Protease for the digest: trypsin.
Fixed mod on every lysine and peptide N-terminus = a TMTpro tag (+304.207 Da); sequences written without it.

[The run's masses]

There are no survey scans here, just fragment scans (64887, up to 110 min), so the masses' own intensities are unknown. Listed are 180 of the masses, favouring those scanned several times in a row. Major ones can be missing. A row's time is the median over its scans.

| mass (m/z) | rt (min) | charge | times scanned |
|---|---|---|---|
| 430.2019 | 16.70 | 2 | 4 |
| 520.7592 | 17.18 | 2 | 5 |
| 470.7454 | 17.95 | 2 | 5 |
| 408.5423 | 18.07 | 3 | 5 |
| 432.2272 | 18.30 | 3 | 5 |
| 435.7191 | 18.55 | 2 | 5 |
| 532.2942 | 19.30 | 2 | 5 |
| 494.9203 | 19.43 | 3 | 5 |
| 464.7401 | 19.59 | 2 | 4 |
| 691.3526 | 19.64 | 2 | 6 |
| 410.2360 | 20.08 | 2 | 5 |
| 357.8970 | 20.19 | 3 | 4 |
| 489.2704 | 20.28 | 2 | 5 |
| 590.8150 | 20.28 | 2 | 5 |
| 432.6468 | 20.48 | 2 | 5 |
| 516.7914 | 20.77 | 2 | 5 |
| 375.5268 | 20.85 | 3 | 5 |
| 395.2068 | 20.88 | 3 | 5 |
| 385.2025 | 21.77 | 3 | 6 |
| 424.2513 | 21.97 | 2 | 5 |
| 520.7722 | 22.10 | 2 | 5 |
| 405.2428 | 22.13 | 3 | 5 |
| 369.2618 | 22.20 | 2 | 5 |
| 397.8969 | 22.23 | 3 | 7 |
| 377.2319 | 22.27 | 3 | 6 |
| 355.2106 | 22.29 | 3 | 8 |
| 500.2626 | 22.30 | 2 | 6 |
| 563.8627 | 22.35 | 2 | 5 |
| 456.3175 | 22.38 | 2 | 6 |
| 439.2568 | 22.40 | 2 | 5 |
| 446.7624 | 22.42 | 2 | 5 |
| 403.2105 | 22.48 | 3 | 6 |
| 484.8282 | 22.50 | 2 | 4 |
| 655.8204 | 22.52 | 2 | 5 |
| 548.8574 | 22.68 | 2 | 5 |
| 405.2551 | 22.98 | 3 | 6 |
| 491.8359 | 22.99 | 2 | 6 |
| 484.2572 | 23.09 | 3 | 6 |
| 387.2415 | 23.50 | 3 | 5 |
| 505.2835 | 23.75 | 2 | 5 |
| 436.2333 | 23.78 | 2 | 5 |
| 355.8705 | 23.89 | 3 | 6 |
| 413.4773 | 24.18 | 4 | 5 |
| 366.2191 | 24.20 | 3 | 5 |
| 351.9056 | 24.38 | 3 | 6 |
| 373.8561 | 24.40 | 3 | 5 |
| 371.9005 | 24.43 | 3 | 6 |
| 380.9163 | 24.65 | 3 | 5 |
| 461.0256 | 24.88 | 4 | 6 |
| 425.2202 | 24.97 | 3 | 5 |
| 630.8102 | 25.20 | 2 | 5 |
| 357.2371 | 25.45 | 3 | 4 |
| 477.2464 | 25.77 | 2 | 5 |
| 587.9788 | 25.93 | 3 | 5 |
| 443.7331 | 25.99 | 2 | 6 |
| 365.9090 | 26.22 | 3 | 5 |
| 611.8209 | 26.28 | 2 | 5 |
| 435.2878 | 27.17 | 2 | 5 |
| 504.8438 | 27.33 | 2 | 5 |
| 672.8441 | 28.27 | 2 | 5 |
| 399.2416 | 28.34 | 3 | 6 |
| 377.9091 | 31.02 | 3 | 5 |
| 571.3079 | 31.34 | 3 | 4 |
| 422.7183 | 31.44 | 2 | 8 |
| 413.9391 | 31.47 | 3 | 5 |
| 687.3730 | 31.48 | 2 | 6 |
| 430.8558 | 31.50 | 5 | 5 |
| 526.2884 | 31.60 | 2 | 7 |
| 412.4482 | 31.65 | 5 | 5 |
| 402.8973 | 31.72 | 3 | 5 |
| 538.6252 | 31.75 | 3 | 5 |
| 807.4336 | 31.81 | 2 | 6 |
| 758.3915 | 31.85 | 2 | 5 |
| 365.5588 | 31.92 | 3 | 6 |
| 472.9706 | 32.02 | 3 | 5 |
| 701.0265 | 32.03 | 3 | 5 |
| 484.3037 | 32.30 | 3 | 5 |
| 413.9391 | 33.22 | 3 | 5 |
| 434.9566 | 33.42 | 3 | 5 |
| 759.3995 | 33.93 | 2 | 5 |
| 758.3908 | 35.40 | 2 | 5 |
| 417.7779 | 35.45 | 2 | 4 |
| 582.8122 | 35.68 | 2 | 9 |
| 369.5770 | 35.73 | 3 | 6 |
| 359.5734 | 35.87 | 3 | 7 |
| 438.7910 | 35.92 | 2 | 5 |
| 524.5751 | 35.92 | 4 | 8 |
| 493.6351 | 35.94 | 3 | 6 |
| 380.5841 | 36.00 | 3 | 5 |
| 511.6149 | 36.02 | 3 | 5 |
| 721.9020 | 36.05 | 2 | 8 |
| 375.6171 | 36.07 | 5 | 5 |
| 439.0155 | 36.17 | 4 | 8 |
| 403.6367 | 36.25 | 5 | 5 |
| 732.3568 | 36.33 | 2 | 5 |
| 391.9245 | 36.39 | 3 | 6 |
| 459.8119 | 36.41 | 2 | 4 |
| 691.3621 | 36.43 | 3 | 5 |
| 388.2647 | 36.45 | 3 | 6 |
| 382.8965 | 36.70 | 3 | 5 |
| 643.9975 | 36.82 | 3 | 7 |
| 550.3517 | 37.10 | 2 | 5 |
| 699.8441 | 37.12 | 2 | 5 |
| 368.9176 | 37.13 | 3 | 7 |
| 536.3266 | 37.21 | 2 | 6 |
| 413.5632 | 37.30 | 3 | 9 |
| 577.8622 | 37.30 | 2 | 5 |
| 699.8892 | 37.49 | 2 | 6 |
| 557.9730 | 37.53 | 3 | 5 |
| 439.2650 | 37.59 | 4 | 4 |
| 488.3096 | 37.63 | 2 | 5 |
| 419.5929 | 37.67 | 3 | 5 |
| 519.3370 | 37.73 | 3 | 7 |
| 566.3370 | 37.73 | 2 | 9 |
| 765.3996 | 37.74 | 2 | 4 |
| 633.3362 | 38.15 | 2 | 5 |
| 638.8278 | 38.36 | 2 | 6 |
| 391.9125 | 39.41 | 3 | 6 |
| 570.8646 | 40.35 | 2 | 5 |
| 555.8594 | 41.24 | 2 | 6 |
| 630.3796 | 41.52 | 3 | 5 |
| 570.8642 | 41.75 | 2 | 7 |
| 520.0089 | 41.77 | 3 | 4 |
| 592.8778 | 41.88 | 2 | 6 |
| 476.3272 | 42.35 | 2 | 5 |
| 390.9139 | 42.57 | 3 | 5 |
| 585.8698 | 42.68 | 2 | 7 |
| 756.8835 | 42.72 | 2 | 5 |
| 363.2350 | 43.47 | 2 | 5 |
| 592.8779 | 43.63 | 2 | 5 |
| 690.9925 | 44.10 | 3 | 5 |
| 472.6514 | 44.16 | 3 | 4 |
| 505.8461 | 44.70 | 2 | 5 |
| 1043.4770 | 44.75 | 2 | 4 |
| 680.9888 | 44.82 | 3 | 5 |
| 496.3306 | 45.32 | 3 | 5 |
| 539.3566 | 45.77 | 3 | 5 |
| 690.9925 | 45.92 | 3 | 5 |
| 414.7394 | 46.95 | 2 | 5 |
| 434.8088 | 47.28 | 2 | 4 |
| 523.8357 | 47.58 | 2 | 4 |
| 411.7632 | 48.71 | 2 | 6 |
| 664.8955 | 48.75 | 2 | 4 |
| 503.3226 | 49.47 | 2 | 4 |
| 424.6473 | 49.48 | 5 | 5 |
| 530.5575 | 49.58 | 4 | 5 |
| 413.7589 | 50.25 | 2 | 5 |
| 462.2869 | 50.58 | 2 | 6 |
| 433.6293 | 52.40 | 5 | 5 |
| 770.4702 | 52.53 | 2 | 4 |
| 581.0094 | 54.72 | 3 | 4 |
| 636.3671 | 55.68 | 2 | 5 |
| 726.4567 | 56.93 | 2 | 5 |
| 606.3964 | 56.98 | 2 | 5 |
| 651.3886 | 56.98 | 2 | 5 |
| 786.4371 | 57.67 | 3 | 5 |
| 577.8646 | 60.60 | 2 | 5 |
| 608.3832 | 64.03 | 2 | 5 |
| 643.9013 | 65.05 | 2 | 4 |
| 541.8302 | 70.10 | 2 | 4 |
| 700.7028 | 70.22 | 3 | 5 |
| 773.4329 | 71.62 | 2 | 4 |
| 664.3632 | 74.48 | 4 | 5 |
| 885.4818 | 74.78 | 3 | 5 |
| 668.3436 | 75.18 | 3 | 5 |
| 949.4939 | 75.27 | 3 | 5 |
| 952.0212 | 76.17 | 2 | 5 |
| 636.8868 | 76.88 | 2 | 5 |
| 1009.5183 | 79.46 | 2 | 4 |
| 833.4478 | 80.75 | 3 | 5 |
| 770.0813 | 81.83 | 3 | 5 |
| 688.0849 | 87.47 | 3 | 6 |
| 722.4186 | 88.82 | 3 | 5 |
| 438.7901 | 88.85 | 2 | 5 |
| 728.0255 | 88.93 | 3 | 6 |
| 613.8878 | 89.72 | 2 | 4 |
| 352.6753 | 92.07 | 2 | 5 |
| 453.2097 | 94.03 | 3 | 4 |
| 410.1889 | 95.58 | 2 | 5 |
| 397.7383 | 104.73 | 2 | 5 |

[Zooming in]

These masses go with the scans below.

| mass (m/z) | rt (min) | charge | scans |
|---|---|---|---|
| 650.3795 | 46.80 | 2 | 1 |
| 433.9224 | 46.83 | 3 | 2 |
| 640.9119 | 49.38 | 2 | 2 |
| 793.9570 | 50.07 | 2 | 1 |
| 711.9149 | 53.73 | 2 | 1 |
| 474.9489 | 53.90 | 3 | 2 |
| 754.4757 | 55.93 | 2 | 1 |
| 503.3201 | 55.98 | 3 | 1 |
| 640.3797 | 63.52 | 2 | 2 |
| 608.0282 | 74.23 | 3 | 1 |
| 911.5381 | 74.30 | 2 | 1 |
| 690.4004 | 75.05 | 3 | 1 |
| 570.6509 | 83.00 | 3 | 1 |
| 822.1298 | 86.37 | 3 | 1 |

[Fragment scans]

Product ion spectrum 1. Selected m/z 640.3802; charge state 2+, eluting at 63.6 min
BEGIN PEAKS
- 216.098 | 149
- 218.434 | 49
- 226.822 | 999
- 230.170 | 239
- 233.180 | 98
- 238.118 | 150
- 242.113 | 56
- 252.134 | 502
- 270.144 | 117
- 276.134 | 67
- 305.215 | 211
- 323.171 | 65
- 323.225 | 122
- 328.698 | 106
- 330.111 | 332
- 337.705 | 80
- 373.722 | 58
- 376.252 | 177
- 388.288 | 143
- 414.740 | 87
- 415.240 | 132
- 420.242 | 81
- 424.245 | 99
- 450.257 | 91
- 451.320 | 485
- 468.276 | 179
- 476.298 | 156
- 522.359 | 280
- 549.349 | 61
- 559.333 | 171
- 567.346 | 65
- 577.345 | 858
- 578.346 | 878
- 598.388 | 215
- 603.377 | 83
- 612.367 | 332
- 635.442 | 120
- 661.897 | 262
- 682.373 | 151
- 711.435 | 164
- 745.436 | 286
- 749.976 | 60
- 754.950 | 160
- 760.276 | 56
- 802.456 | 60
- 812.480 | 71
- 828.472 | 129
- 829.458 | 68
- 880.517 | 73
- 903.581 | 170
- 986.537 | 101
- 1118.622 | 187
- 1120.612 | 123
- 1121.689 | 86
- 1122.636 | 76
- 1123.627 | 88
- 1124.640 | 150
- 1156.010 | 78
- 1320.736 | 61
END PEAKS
Putative IDs: no reliable match

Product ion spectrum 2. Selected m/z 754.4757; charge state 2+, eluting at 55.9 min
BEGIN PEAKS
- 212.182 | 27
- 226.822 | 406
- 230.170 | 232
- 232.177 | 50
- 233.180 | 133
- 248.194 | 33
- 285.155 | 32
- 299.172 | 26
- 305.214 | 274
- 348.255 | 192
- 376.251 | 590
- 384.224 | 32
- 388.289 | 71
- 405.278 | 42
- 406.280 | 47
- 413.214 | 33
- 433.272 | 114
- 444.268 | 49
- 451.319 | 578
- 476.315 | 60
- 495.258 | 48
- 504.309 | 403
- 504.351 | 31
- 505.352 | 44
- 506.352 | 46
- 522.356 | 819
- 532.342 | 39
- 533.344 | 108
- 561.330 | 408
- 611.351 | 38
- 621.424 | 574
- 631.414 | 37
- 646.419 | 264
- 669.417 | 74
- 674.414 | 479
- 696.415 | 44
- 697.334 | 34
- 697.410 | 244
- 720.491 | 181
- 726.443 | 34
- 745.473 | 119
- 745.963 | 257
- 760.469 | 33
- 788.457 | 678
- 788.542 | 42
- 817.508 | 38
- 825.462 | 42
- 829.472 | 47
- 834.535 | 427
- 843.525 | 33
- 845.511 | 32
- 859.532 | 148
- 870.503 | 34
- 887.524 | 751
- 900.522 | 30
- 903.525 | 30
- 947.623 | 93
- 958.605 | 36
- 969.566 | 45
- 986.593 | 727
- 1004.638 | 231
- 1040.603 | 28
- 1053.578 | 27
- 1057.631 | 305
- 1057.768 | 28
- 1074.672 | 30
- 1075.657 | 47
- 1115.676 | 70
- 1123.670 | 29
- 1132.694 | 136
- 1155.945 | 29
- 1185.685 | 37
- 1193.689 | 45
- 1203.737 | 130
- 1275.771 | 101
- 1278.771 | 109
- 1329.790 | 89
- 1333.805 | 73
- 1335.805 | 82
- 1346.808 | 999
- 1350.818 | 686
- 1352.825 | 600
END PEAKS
Putative IDs:
- AQGINVVAK (confidence 99%)
Identified fragments:
y2 522.356
b6 887.524
b7 986.593
b5 788.457
b1 376.251
y1 451.319
y3 621.424
b4 674.414
y5 834.535
b3 561.330
b2 504.309
b8 1057.631
cleaved tag 305.214
a4 646.419
parent-NH3 2+ 745.963
y7 1004.638
a1 348.255
y4 720.491
a6 859.532
y8 1132.694
parent-H2O 2+ 745.473
y6 947.623
y8-NH3 1115.676
a2 476.315
b7-NH3 969.566
y5-NH3 817.508
a7 958.605
b6-NH3 870.503
QGIN internal 413.214
GINV internal 384.224
GIN internal 285.155
b8-NH3 1040.603
QGI internal 299.172

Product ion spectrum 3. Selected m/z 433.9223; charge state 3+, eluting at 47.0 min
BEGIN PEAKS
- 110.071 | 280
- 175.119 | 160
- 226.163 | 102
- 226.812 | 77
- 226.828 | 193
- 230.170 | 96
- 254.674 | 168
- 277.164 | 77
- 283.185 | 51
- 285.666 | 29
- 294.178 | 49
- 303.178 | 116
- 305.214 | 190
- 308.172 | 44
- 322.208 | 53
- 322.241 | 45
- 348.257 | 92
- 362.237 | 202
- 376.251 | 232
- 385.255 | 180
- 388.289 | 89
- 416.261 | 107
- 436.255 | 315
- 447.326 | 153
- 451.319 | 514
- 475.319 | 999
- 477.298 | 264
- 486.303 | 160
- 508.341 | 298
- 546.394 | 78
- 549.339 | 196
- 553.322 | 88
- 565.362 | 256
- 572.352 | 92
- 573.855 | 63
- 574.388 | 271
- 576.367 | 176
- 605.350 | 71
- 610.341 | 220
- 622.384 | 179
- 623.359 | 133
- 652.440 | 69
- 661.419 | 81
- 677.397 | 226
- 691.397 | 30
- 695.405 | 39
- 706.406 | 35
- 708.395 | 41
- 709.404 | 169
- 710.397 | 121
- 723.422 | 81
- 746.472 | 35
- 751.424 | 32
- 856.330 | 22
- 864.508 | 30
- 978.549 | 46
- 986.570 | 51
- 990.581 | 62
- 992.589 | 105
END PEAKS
Putative IDs:
- MLQHTPIR (confidence 99%)
Identified fragments:
b1 436.255
H immonium 110.071
b3 677.397
b2 549.339
cleaved tag 305.214
y3 385.255
y4 486.303
y1 175.119
y5 623.359
y5-H2O 2+ 303.178
y5-H2O 605.350
y6 751.424
y7 864.508
Another precursor seems to contribute: ATVLGHIQR, 3+, precursor 433.60. Ions: y3 416.261, b2 477.298, y4 553.322, b3 576.367, y5 610.341, y6 723.422, b5 746.472

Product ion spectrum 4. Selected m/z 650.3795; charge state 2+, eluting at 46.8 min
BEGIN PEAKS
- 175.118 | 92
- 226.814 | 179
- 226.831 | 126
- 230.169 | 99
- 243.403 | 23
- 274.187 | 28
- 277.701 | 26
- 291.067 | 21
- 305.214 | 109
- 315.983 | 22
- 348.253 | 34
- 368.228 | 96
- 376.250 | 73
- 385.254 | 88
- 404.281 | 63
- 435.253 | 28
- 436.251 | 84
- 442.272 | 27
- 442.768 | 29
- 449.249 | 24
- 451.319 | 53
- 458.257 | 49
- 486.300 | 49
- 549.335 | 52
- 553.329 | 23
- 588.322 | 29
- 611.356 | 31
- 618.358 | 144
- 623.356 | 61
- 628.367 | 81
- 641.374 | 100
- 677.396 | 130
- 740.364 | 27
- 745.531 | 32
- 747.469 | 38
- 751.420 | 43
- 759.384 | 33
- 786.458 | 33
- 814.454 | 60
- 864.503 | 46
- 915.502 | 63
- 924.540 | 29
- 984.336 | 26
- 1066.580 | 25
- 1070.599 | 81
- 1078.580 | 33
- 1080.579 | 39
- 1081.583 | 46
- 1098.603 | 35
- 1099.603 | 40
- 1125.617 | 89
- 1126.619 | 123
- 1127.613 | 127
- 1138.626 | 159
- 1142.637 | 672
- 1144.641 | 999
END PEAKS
The same neutral mass as scan 3, in a different charge state and at about the same time. The peaks in common include scan 3's b2, b3, y1, y3, y4, y5, y6 and y7.
Putative IDs:
- MLQHTPIR (confidence 99%)
Identified fragments:
b3 677.396
cleaved tag 305.214
parent-H2O 2+ 641.374
y3-NH3 368.228
y1 175.118
y3 385.254
b1 436.251
b5 915.502
y5 623.356
b4 814.454
b2 549.335
b5 2+ 458.257
y4 486.300
y7 864.503
y6 751.420
a4 786.458
b5-H2O 2+ 449.249

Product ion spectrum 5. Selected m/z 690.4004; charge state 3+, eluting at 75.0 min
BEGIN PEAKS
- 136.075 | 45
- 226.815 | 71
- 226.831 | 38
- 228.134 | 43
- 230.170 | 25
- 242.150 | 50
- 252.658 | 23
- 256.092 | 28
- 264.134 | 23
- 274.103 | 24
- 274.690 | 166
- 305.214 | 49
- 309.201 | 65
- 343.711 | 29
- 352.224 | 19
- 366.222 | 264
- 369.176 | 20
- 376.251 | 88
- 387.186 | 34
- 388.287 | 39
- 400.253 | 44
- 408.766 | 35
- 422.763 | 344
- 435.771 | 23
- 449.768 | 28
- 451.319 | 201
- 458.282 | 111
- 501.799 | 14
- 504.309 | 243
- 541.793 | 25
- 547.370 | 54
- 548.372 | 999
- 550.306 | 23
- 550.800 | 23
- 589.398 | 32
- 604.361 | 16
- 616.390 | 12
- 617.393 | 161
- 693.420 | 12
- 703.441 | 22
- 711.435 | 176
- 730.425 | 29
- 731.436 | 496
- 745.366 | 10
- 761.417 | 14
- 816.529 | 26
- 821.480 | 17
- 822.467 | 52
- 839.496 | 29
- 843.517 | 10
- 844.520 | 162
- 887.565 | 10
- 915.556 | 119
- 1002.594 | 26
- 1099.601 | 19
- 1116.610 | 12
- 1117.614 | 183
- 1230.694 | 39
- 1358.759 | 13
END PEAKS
Putative IDs:
- AQLNLASDLQYPK (confidence 99%)
Identified fragments:
y2 548.372
b4 731.436
b2 504.309
y1 451.319
b8 1117.614
y3 711.435
y2 2+ 274.690
b5 844.520
b3 617.393
b6 915.556
b1 376.251
y4-NH3 822.467
QL internal 242.150
cleaved tag 305.214
Y immonium 136.075
LN internal 228.134
b9 1230.694
LASD internal 387.186
a3 589.398
y4 839.496
ASD-H2O internal 256.092
a5 816.529
b7 1002.594
ASD internal 274.103
a4 703.441
b8-H2O 1099.601
y4-H2O 821.480
b10 1358.759
y3-H2O 693.420
a6 887.565

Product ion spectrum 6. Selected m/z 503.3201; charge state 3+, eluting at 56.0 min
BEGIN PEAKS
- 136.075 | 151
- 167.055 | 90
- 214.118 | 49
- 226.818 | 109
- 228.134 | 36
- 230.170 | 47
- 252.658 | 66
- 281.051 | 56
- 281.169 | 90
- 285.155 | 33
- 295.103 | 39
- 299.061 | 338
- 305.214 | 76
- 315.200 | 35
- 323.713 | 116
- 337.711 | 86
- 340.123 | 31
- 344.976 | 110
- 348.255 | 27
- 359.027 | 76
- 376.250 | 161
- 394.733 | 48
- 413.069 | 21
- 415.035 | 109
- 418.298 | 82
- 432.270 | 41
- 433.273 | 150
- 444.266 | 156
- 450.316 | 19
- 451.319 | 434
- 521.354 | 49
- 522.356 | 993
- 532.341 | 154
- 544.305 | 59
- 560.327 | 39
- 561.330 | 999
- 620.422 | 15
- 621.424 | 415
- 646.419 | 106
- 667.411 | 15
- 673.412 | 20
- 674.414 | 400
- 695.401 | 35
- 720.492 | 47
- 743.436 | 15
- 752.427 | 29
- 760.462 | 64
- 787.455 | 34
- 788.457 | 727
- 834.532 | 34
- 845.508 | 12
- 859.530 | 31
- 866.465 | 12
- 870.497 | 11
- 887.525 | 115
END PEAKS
The same neutral mass as scan 2, in a different charge state and at about the same time. The peaks in common include that scan's b4, b5, b6, y1, y2, y3, y4 and y5.
Putative IDs:
- AQGINVVAK (confidence 98%)
Identified fragments:
b3 561.330
y2 522.356
b5 788.457
y1 451.319
y3 621.424
b4 674.414
b1 376.250
b6 887.525
a4 646.419
cleaved tag 305.214
a5 760.462
b3-NH3 544.305
NV internal 214.118
y4 720.492
IN internal 228.134
y5 834.532
GIN internal 285.155
a6 859.530
a1 348.255
b6-NH3 870.497

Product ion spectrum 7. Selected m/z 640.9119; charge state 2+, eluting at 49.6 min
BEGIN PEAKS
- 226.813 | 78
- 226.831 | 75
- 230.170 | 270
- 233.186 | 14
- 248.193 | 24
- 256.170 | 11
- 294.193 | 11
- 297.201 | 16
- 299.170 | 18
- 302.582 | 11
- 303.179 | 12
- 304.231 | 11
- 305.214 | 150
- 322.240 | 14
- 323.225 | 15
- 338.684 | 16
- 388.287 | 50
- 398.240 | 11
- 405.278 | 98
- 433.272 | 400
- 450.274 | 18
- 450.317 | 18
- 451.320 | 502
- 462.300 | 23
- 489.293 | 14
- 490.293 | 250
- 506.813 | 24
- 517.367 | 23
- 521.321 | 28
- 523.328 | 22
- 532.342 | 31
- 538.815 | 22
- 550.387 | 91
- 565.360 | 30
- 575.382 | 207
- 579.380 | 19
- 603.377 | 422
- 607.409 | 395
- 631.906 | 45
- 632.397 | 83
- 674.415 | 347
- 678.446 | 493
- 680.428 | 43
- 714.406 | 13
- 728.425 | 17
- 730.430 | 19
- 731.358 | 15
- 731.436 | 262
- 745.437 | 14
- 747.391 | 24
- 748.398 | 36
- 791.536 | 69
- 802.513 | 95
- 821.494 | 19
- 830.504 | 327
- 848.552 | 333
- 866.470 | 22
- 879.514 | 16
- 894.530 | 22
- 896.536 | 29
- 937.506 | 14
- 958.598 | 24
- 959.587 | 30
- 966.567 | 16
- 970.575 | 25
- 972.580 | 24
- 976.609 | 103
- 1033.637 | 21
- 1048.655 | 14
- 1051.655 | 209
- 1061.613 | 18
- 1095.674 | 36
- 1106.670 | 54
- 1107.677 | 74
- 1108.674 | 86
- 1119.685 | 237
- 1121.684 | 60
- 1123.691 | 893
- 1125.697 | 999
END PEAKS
Putative IDs:
- QGIAGVK (confidence 99%)
Identified fragments:
y1 451.320
y4 678.446
b3 603.377
b1 433.272
y3 607.409
b4 674.415
y6 848.552
b6 830.504
b5 731.436
b2 490.293
a3 575.382
cleaved tag 305.214
a1 405.278
a6 802.513
y2 550.387
parent-NH3 2+ 632.397
y5 791.536
parent-H2O 2+ 631.906
a2 462.300
GIAG internal 299.170
b5-NH3 714.406

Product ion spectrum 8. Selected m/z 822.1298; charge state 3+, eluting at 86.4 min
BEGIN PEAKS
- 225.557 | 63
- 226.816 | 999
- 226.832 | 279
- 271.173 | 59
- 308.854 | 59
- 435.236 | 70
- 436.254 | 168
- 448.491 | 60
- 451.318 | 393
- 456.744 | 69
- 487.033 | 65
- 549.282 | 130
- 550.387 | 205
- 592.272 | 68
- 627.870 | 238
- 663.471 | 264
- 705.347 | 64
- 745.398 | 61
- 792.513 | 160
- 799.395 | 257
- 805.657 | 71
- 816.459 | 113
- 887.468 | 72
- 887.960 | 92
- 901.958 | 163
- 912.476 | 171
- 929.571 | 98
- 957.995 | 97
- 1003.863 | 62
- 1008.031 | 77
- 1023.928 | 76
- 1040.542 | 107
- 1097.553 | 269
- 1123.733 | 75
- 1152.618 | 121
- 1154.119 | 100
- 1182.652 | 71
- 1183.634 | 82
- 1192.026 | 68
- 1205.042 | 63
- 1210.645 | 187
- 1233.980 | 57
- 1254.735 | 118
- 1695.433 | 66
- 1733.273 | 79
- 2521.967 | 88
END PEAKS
Putative IDs:
- MFSELQGLPIDHELVK (confidence 99%)
Identified fragments:
y1 451.318
b7 1097.553
y3 663.471
b4 799.395
y8 2+ 627.870
y2 550.387
b8 1210.645
b5 912.476
b1 436.254
y4 792.513
y8 1254.735
parent-NH3 3+ 816.459
b6 1040.542
y5 929.571
b14 2+ 957.995
a8 1182.652
PIDHE internal 592.272

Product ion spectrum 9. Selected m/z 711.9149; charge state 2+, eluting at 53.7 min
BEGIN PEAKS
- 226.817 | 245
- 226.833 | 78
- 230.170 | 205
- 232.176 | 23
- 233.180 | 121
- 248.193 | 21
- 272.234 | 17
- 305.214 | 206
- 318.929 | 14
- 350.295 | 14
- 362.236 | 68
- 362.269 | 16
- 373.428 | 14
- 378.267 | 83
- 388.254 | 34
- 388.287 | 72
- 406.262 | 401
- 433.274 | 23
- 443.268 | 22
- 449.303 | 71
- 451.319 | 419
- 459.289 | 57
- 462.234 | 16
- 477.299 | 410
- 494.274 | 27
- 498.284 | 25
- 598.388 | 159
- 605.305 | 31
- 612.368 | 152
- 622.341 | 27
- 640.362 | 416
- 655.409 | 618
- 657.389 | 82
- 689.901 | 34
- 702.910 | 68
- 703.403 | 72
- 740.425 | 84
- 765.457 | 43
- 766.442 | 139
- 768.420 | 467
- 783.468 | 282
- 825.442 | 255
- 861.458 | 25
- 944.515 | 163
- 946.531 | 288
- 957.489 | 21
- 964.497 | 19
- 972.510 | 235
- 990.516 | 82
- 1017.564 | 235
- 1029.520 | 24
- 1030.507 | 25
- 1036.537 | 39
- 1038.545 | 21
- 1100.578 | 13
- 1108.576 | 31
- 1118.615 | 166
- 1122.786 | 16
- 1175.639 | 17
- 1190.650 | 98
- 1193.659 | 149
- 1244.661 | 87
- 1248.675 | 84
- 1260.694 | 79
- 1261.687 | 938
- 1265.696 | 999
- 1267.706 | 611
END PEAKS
Putative IDs:
- TAYQGFK (confidence 99%)
Identified fragments:
y3 655.409
b4 768.420
y1 451.319
b3 640.362
b2 477.299
b1 406.262
y5 946.531
y4 783.468
b5 825.442
y6 1017.564
b6 972.510
cleaved tag 305.214
a6 944.515
y2 598.388
a3 612.368
y4-NH3 766.442
a4 740.425
a1 378.267
parent-NH3 2+ 703.403
a2 449.303
parent-H2O 2+ 702.910
b2-H2O 459.289
y4-H2O 765.457

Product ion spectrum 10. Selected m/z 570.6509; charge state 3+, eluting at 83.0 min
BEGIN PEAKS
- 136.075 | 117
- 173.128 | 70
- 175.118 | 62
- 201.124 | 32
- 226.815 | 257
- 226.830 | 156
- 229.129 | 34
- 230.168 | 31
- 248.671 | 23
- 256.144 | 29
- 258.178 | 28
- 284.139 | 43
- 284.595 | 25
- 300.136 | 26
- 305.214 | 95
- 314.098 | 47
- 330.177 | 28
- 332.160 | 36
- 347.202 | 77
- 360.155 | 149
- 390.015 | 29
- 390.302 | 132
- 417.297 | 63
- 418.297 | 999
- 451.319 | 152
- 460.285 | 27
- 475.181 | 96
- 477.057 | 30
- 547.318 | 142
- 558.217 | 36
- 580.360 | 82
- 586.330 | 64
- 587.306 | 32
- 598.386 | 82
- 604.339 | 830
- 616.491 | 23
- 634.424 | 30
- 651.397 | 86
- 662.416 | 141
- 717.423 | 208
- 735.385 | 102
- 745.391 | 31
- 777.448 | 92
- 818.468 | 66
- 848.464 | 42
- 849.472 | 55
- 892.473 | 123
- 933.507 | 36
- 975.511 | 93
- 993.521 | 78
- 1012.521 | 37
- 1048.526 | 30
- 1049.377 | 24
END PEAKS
Putative IDs:
- IPFDDTLGSLTAR (confidence 99%)
Identified fragments:
b1 418.297
y6 604.339
y7 717.423
PFD internal 360.155
y5 547.318
b3 662.416
a1 390.302
b5 892.473
PFDD internal 475.181
cleaved tag 305.214
b6-H2O 975.511
b4 777.448
b6 993.521
y3 347.202
SL-CO internal 173.128
y8 818.468
y6-H2O 586.330
y1 175.118
y9 933.507
y2-NH3 229.129
y6-NH3 587.306
SL internal 201.124
a3 634.424
y10 1048.526
y3-NH3 330.177
y4 460.285

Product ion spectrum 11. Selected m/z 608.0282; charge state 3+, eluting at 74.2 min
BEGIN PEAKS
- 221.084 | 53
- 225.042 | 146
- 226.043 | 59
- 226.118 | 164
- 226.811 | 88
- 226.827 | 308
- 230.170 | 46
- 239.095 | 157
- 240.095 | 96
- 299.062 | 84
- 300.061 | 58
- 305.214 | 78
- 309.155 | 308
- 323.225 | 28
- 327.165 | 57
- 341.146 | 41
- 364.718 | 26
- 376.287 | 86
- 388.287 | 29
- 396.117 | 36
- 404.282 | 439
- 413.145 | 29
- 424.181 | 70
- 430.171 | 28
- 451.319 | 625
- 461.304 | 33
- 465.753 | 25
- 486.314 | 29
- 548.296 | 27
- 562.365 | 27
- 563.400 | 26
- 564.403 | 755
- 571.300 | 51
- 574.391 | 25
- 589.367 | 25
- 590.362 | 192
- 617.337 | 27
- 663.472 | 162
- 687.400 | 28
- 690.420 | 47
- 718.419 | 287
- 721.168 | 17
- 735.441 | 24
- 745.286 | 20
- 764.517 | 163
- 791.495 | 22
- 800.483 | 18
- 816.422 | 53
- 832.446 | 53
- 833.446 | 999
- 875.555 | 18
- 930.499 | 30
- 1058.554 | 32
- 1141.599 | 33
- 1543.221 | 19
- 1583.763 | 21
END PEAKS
Putative IDs:
- VWQDPQTVLK (confidence 99%)
Identified fragments:
b4 833.446
y2 564.403
y1 451.319
b1 404.282
PQT-H2O internal 309.155
b3 718.419
b2 590.362
PQ internal 226.118
y4 764.517
y3 663.472
a1 376.287
cleaved tag 305.214
PQT internal 327.165
b4-NH3 816.422
a3 690.420
QDP internal 341.146
b7-H2O 1141.599
b6 1058.554
b5 930.499
y6-H2O 2+ 486.314
WQD internal 430.171
a2 562.365
y5-NH3 875.555

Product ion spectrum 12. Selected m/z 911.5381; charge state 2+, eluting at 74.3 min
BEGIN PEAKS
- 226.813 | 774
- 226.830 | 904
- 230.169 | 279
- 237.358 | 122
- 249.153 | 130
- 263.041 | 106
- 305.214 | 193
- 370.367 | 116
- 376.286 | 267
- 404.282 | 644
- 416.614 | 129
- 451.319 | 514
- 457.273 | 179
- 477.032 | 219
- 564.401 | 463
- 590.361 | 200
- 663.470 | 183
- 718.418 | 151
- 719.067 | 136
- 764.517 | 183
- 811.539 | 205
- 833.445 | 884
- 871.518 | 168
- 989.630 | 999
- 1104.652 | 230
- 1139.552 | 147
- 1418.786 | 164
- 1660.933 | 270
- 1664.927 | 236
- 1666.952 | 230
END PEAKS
The same neutral mass as scan 11, at another charge and at about the same time. Recurring here: that scan's b1, b2, b3, b4, y1, y2, y3 and y4.
Putative IDs:
- VWQDPQTVLK (confidence 99%)
Identified fragments:
y6 989.630
b4 833.445
b1 404.282
y1 451.319
y2 564.401
a1 376.286
y7 1104.652
b2 590.361
cleaved tag 305.214
y4 764.517
y3 663.470
y9 1418.786
b3 718.418

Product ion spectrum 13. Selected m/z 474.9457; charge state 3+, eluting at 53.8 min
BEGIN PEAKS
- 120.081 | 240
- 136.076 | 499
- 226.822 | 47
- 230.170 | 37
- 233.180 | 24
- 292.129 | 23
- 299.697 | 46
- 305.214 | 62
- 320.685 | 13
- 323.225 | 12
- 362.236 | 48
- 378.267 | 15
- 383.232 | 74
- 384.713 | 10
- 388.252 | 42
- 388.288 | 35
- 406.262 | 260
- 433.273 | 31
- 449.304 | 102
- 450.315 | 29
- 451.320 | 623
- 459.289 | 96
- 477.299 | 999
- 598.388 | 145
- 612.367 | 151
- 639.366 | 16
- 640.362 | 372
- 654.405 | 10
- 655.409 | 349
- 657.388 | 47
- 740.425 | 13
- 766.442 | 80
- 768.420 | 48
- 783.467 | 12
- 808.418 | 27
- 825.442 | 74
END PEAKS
Same neutral mass as scan 9, in a different charge state and at about the same time. Shared peaks include scan 9's b2, b3, b4, b5, y1, y2, y3 and y4.
Putative IDs:
- TAYQGFK (confidence 99%)
Identified fragments:
b2 477.299
y1 451.320
Y immonium 136.076
b3 640.362
y3 655.409
b1 406.262
F immonium 120.081
a3 612.367
y2 598.388
a2 449.304
b2-H2O 459.289
y4-NH3 766.442
b5 825.442
cleaved tag 305.214
b4 768.420
y2 2+ 299.697
b5-NH3 808.418
YQ internal 292.129
a1 378.267
a4 740.425
y4 783.467

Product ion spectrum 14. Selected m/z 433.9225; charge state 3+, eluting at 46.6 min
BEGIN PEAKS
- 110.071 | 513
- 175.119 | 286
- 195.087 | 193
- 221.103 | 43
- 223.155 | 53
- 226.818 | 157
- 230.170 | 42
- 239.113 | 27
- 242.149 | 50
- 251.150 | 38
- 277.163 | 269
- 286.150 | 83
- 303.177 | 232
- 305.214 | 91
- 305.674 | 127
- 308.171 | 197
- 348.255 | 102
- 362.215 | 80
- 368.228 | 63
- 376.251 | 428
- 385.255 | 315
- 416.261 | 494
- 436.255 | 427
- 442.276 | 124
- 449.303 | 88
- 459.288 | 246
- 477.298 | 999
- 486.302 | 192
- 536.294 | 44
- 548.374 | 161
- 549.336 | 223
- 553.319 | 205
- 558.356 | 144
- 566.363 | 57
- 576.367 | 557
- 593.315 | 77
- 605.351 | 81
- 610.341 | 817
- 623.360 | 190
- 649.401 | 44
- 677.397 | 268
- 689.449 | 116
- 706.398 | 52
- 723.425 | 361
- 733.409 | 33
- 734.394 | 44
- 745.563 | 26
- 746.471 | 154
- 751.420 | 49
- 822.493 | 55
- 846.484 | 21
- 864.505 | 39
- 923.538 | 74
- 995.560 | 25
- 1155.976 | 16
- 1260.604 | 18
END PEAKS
Same precursor as scan 3 and at about the same time. Shared peaks include scan 3's b2, b3, y1, y3, y4, y5, y6 and y7.
Putative IDs:
- MLQHTPIR (confidence 99%)
Identified fragments:
H immonium 110.071
b1 436.255
y3 385.255
y1 175.119
b3 677.397
y5-H2O 2+ 303.177
b2 549.336
y4 486.302
y5 623.360
cleaved tag 305.214
y5-H2O 605.351
y3-NH3 368.228
y6 751.420
y6-NH3 734.394
a3 649.401
y7 864.505
y6-H2O 733.409
Another precursor seems to contribute: ATVLGHIQR, 3+, precursor 433.60. Ions: y3 416.261, b2 477.298, y4 553.319, b3 576.367, y5 610.341, b4 689.449, y6 723.425, b5 746.471, y7 822.493, y8 923.538

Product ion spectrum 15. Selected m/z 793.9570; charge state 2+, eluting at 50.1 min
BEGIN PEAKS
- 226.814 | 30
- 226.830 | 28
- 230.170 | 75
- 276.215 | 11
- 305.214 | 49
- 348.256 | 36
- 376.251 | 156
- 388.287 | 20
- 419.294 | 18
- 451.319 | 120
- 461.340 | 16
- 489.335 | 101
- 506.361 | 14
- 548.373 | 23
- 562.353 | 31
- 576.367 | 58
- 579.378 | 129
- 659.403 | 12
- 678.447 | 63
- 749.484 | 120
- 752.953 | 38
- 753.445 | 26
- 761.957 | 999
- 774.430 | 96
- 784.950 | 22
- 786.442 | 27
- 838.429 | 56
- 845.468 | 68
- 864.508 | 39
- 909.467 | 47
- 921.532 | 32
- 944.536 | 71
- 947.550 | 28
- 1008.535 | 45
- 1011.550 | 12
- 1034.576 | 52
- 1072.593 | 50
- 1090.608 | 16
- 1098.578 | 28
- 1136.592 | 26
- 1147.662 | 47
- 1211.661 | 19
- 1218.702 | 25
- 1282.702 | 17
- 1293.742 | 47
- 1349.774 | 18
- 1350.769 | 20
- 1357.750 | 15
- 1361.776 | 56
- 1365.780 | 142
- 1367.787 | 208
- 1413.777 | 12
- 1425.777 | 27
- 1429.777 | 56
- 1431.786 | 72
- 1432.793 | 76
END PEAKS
Putative IDs:
- ALSM[Oxidation]DAVQK (confidence 99%)
Identified fragments:
parent-CH4SO 2+ 761.957
b1 376.251
y2 579.378
y1 451.319
y4 749.484
b2 489.335
b5-CH4SO 774.430
b7-CH4SO 944.536
b6-CH4SO 845.468
y3 678.447
b3 576.367
b5 838.429
y7-CH4SO 1034.576
b8-CH4SO 1072.593
cleaved tag 305.214
y8-CH4SO 1147.662
b6 909.467
b7 1008.535
y5 864.508
a1 348.256
y2-NH3 562.353
y6-CH4SO 947.550
y7 1098.578
b8 1136.592
a3 548.373
parent-H2O 2+ 784.950
y8 1211.661
a2 461.340
b4-CH4SO 659.403
y6 1011.550

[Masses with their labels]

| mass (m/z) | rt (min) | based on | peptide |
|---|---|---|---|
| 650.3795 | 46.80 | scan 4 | MLQHTPIR |
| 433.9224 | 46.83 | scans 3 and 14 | MLQHTPIR |
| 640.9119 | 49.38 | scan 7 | QGIAGVK |
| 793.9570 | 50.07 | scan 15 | ALSM[Oxidation]DAVQK |
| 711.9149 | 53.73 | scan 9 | TAYQGFK |
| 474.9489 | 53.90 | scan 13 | TAYQGFK |
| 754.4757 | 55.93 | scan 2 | AQGINVVAK |
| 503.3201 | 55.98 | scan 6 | AQGINVVAK |
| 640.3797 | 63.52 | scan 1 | not assigned |
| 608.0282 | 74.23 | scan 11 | VWQDPQTVLK |
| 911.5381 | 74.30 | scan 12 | VWQDPQTVLK |
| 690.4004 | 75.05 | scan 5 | AQLNLASDLQYPK |
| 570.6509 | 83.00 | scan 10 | IPFDDTLGSLTAR |
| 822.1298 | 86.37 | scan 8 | MFSELQGLPIDHELVK |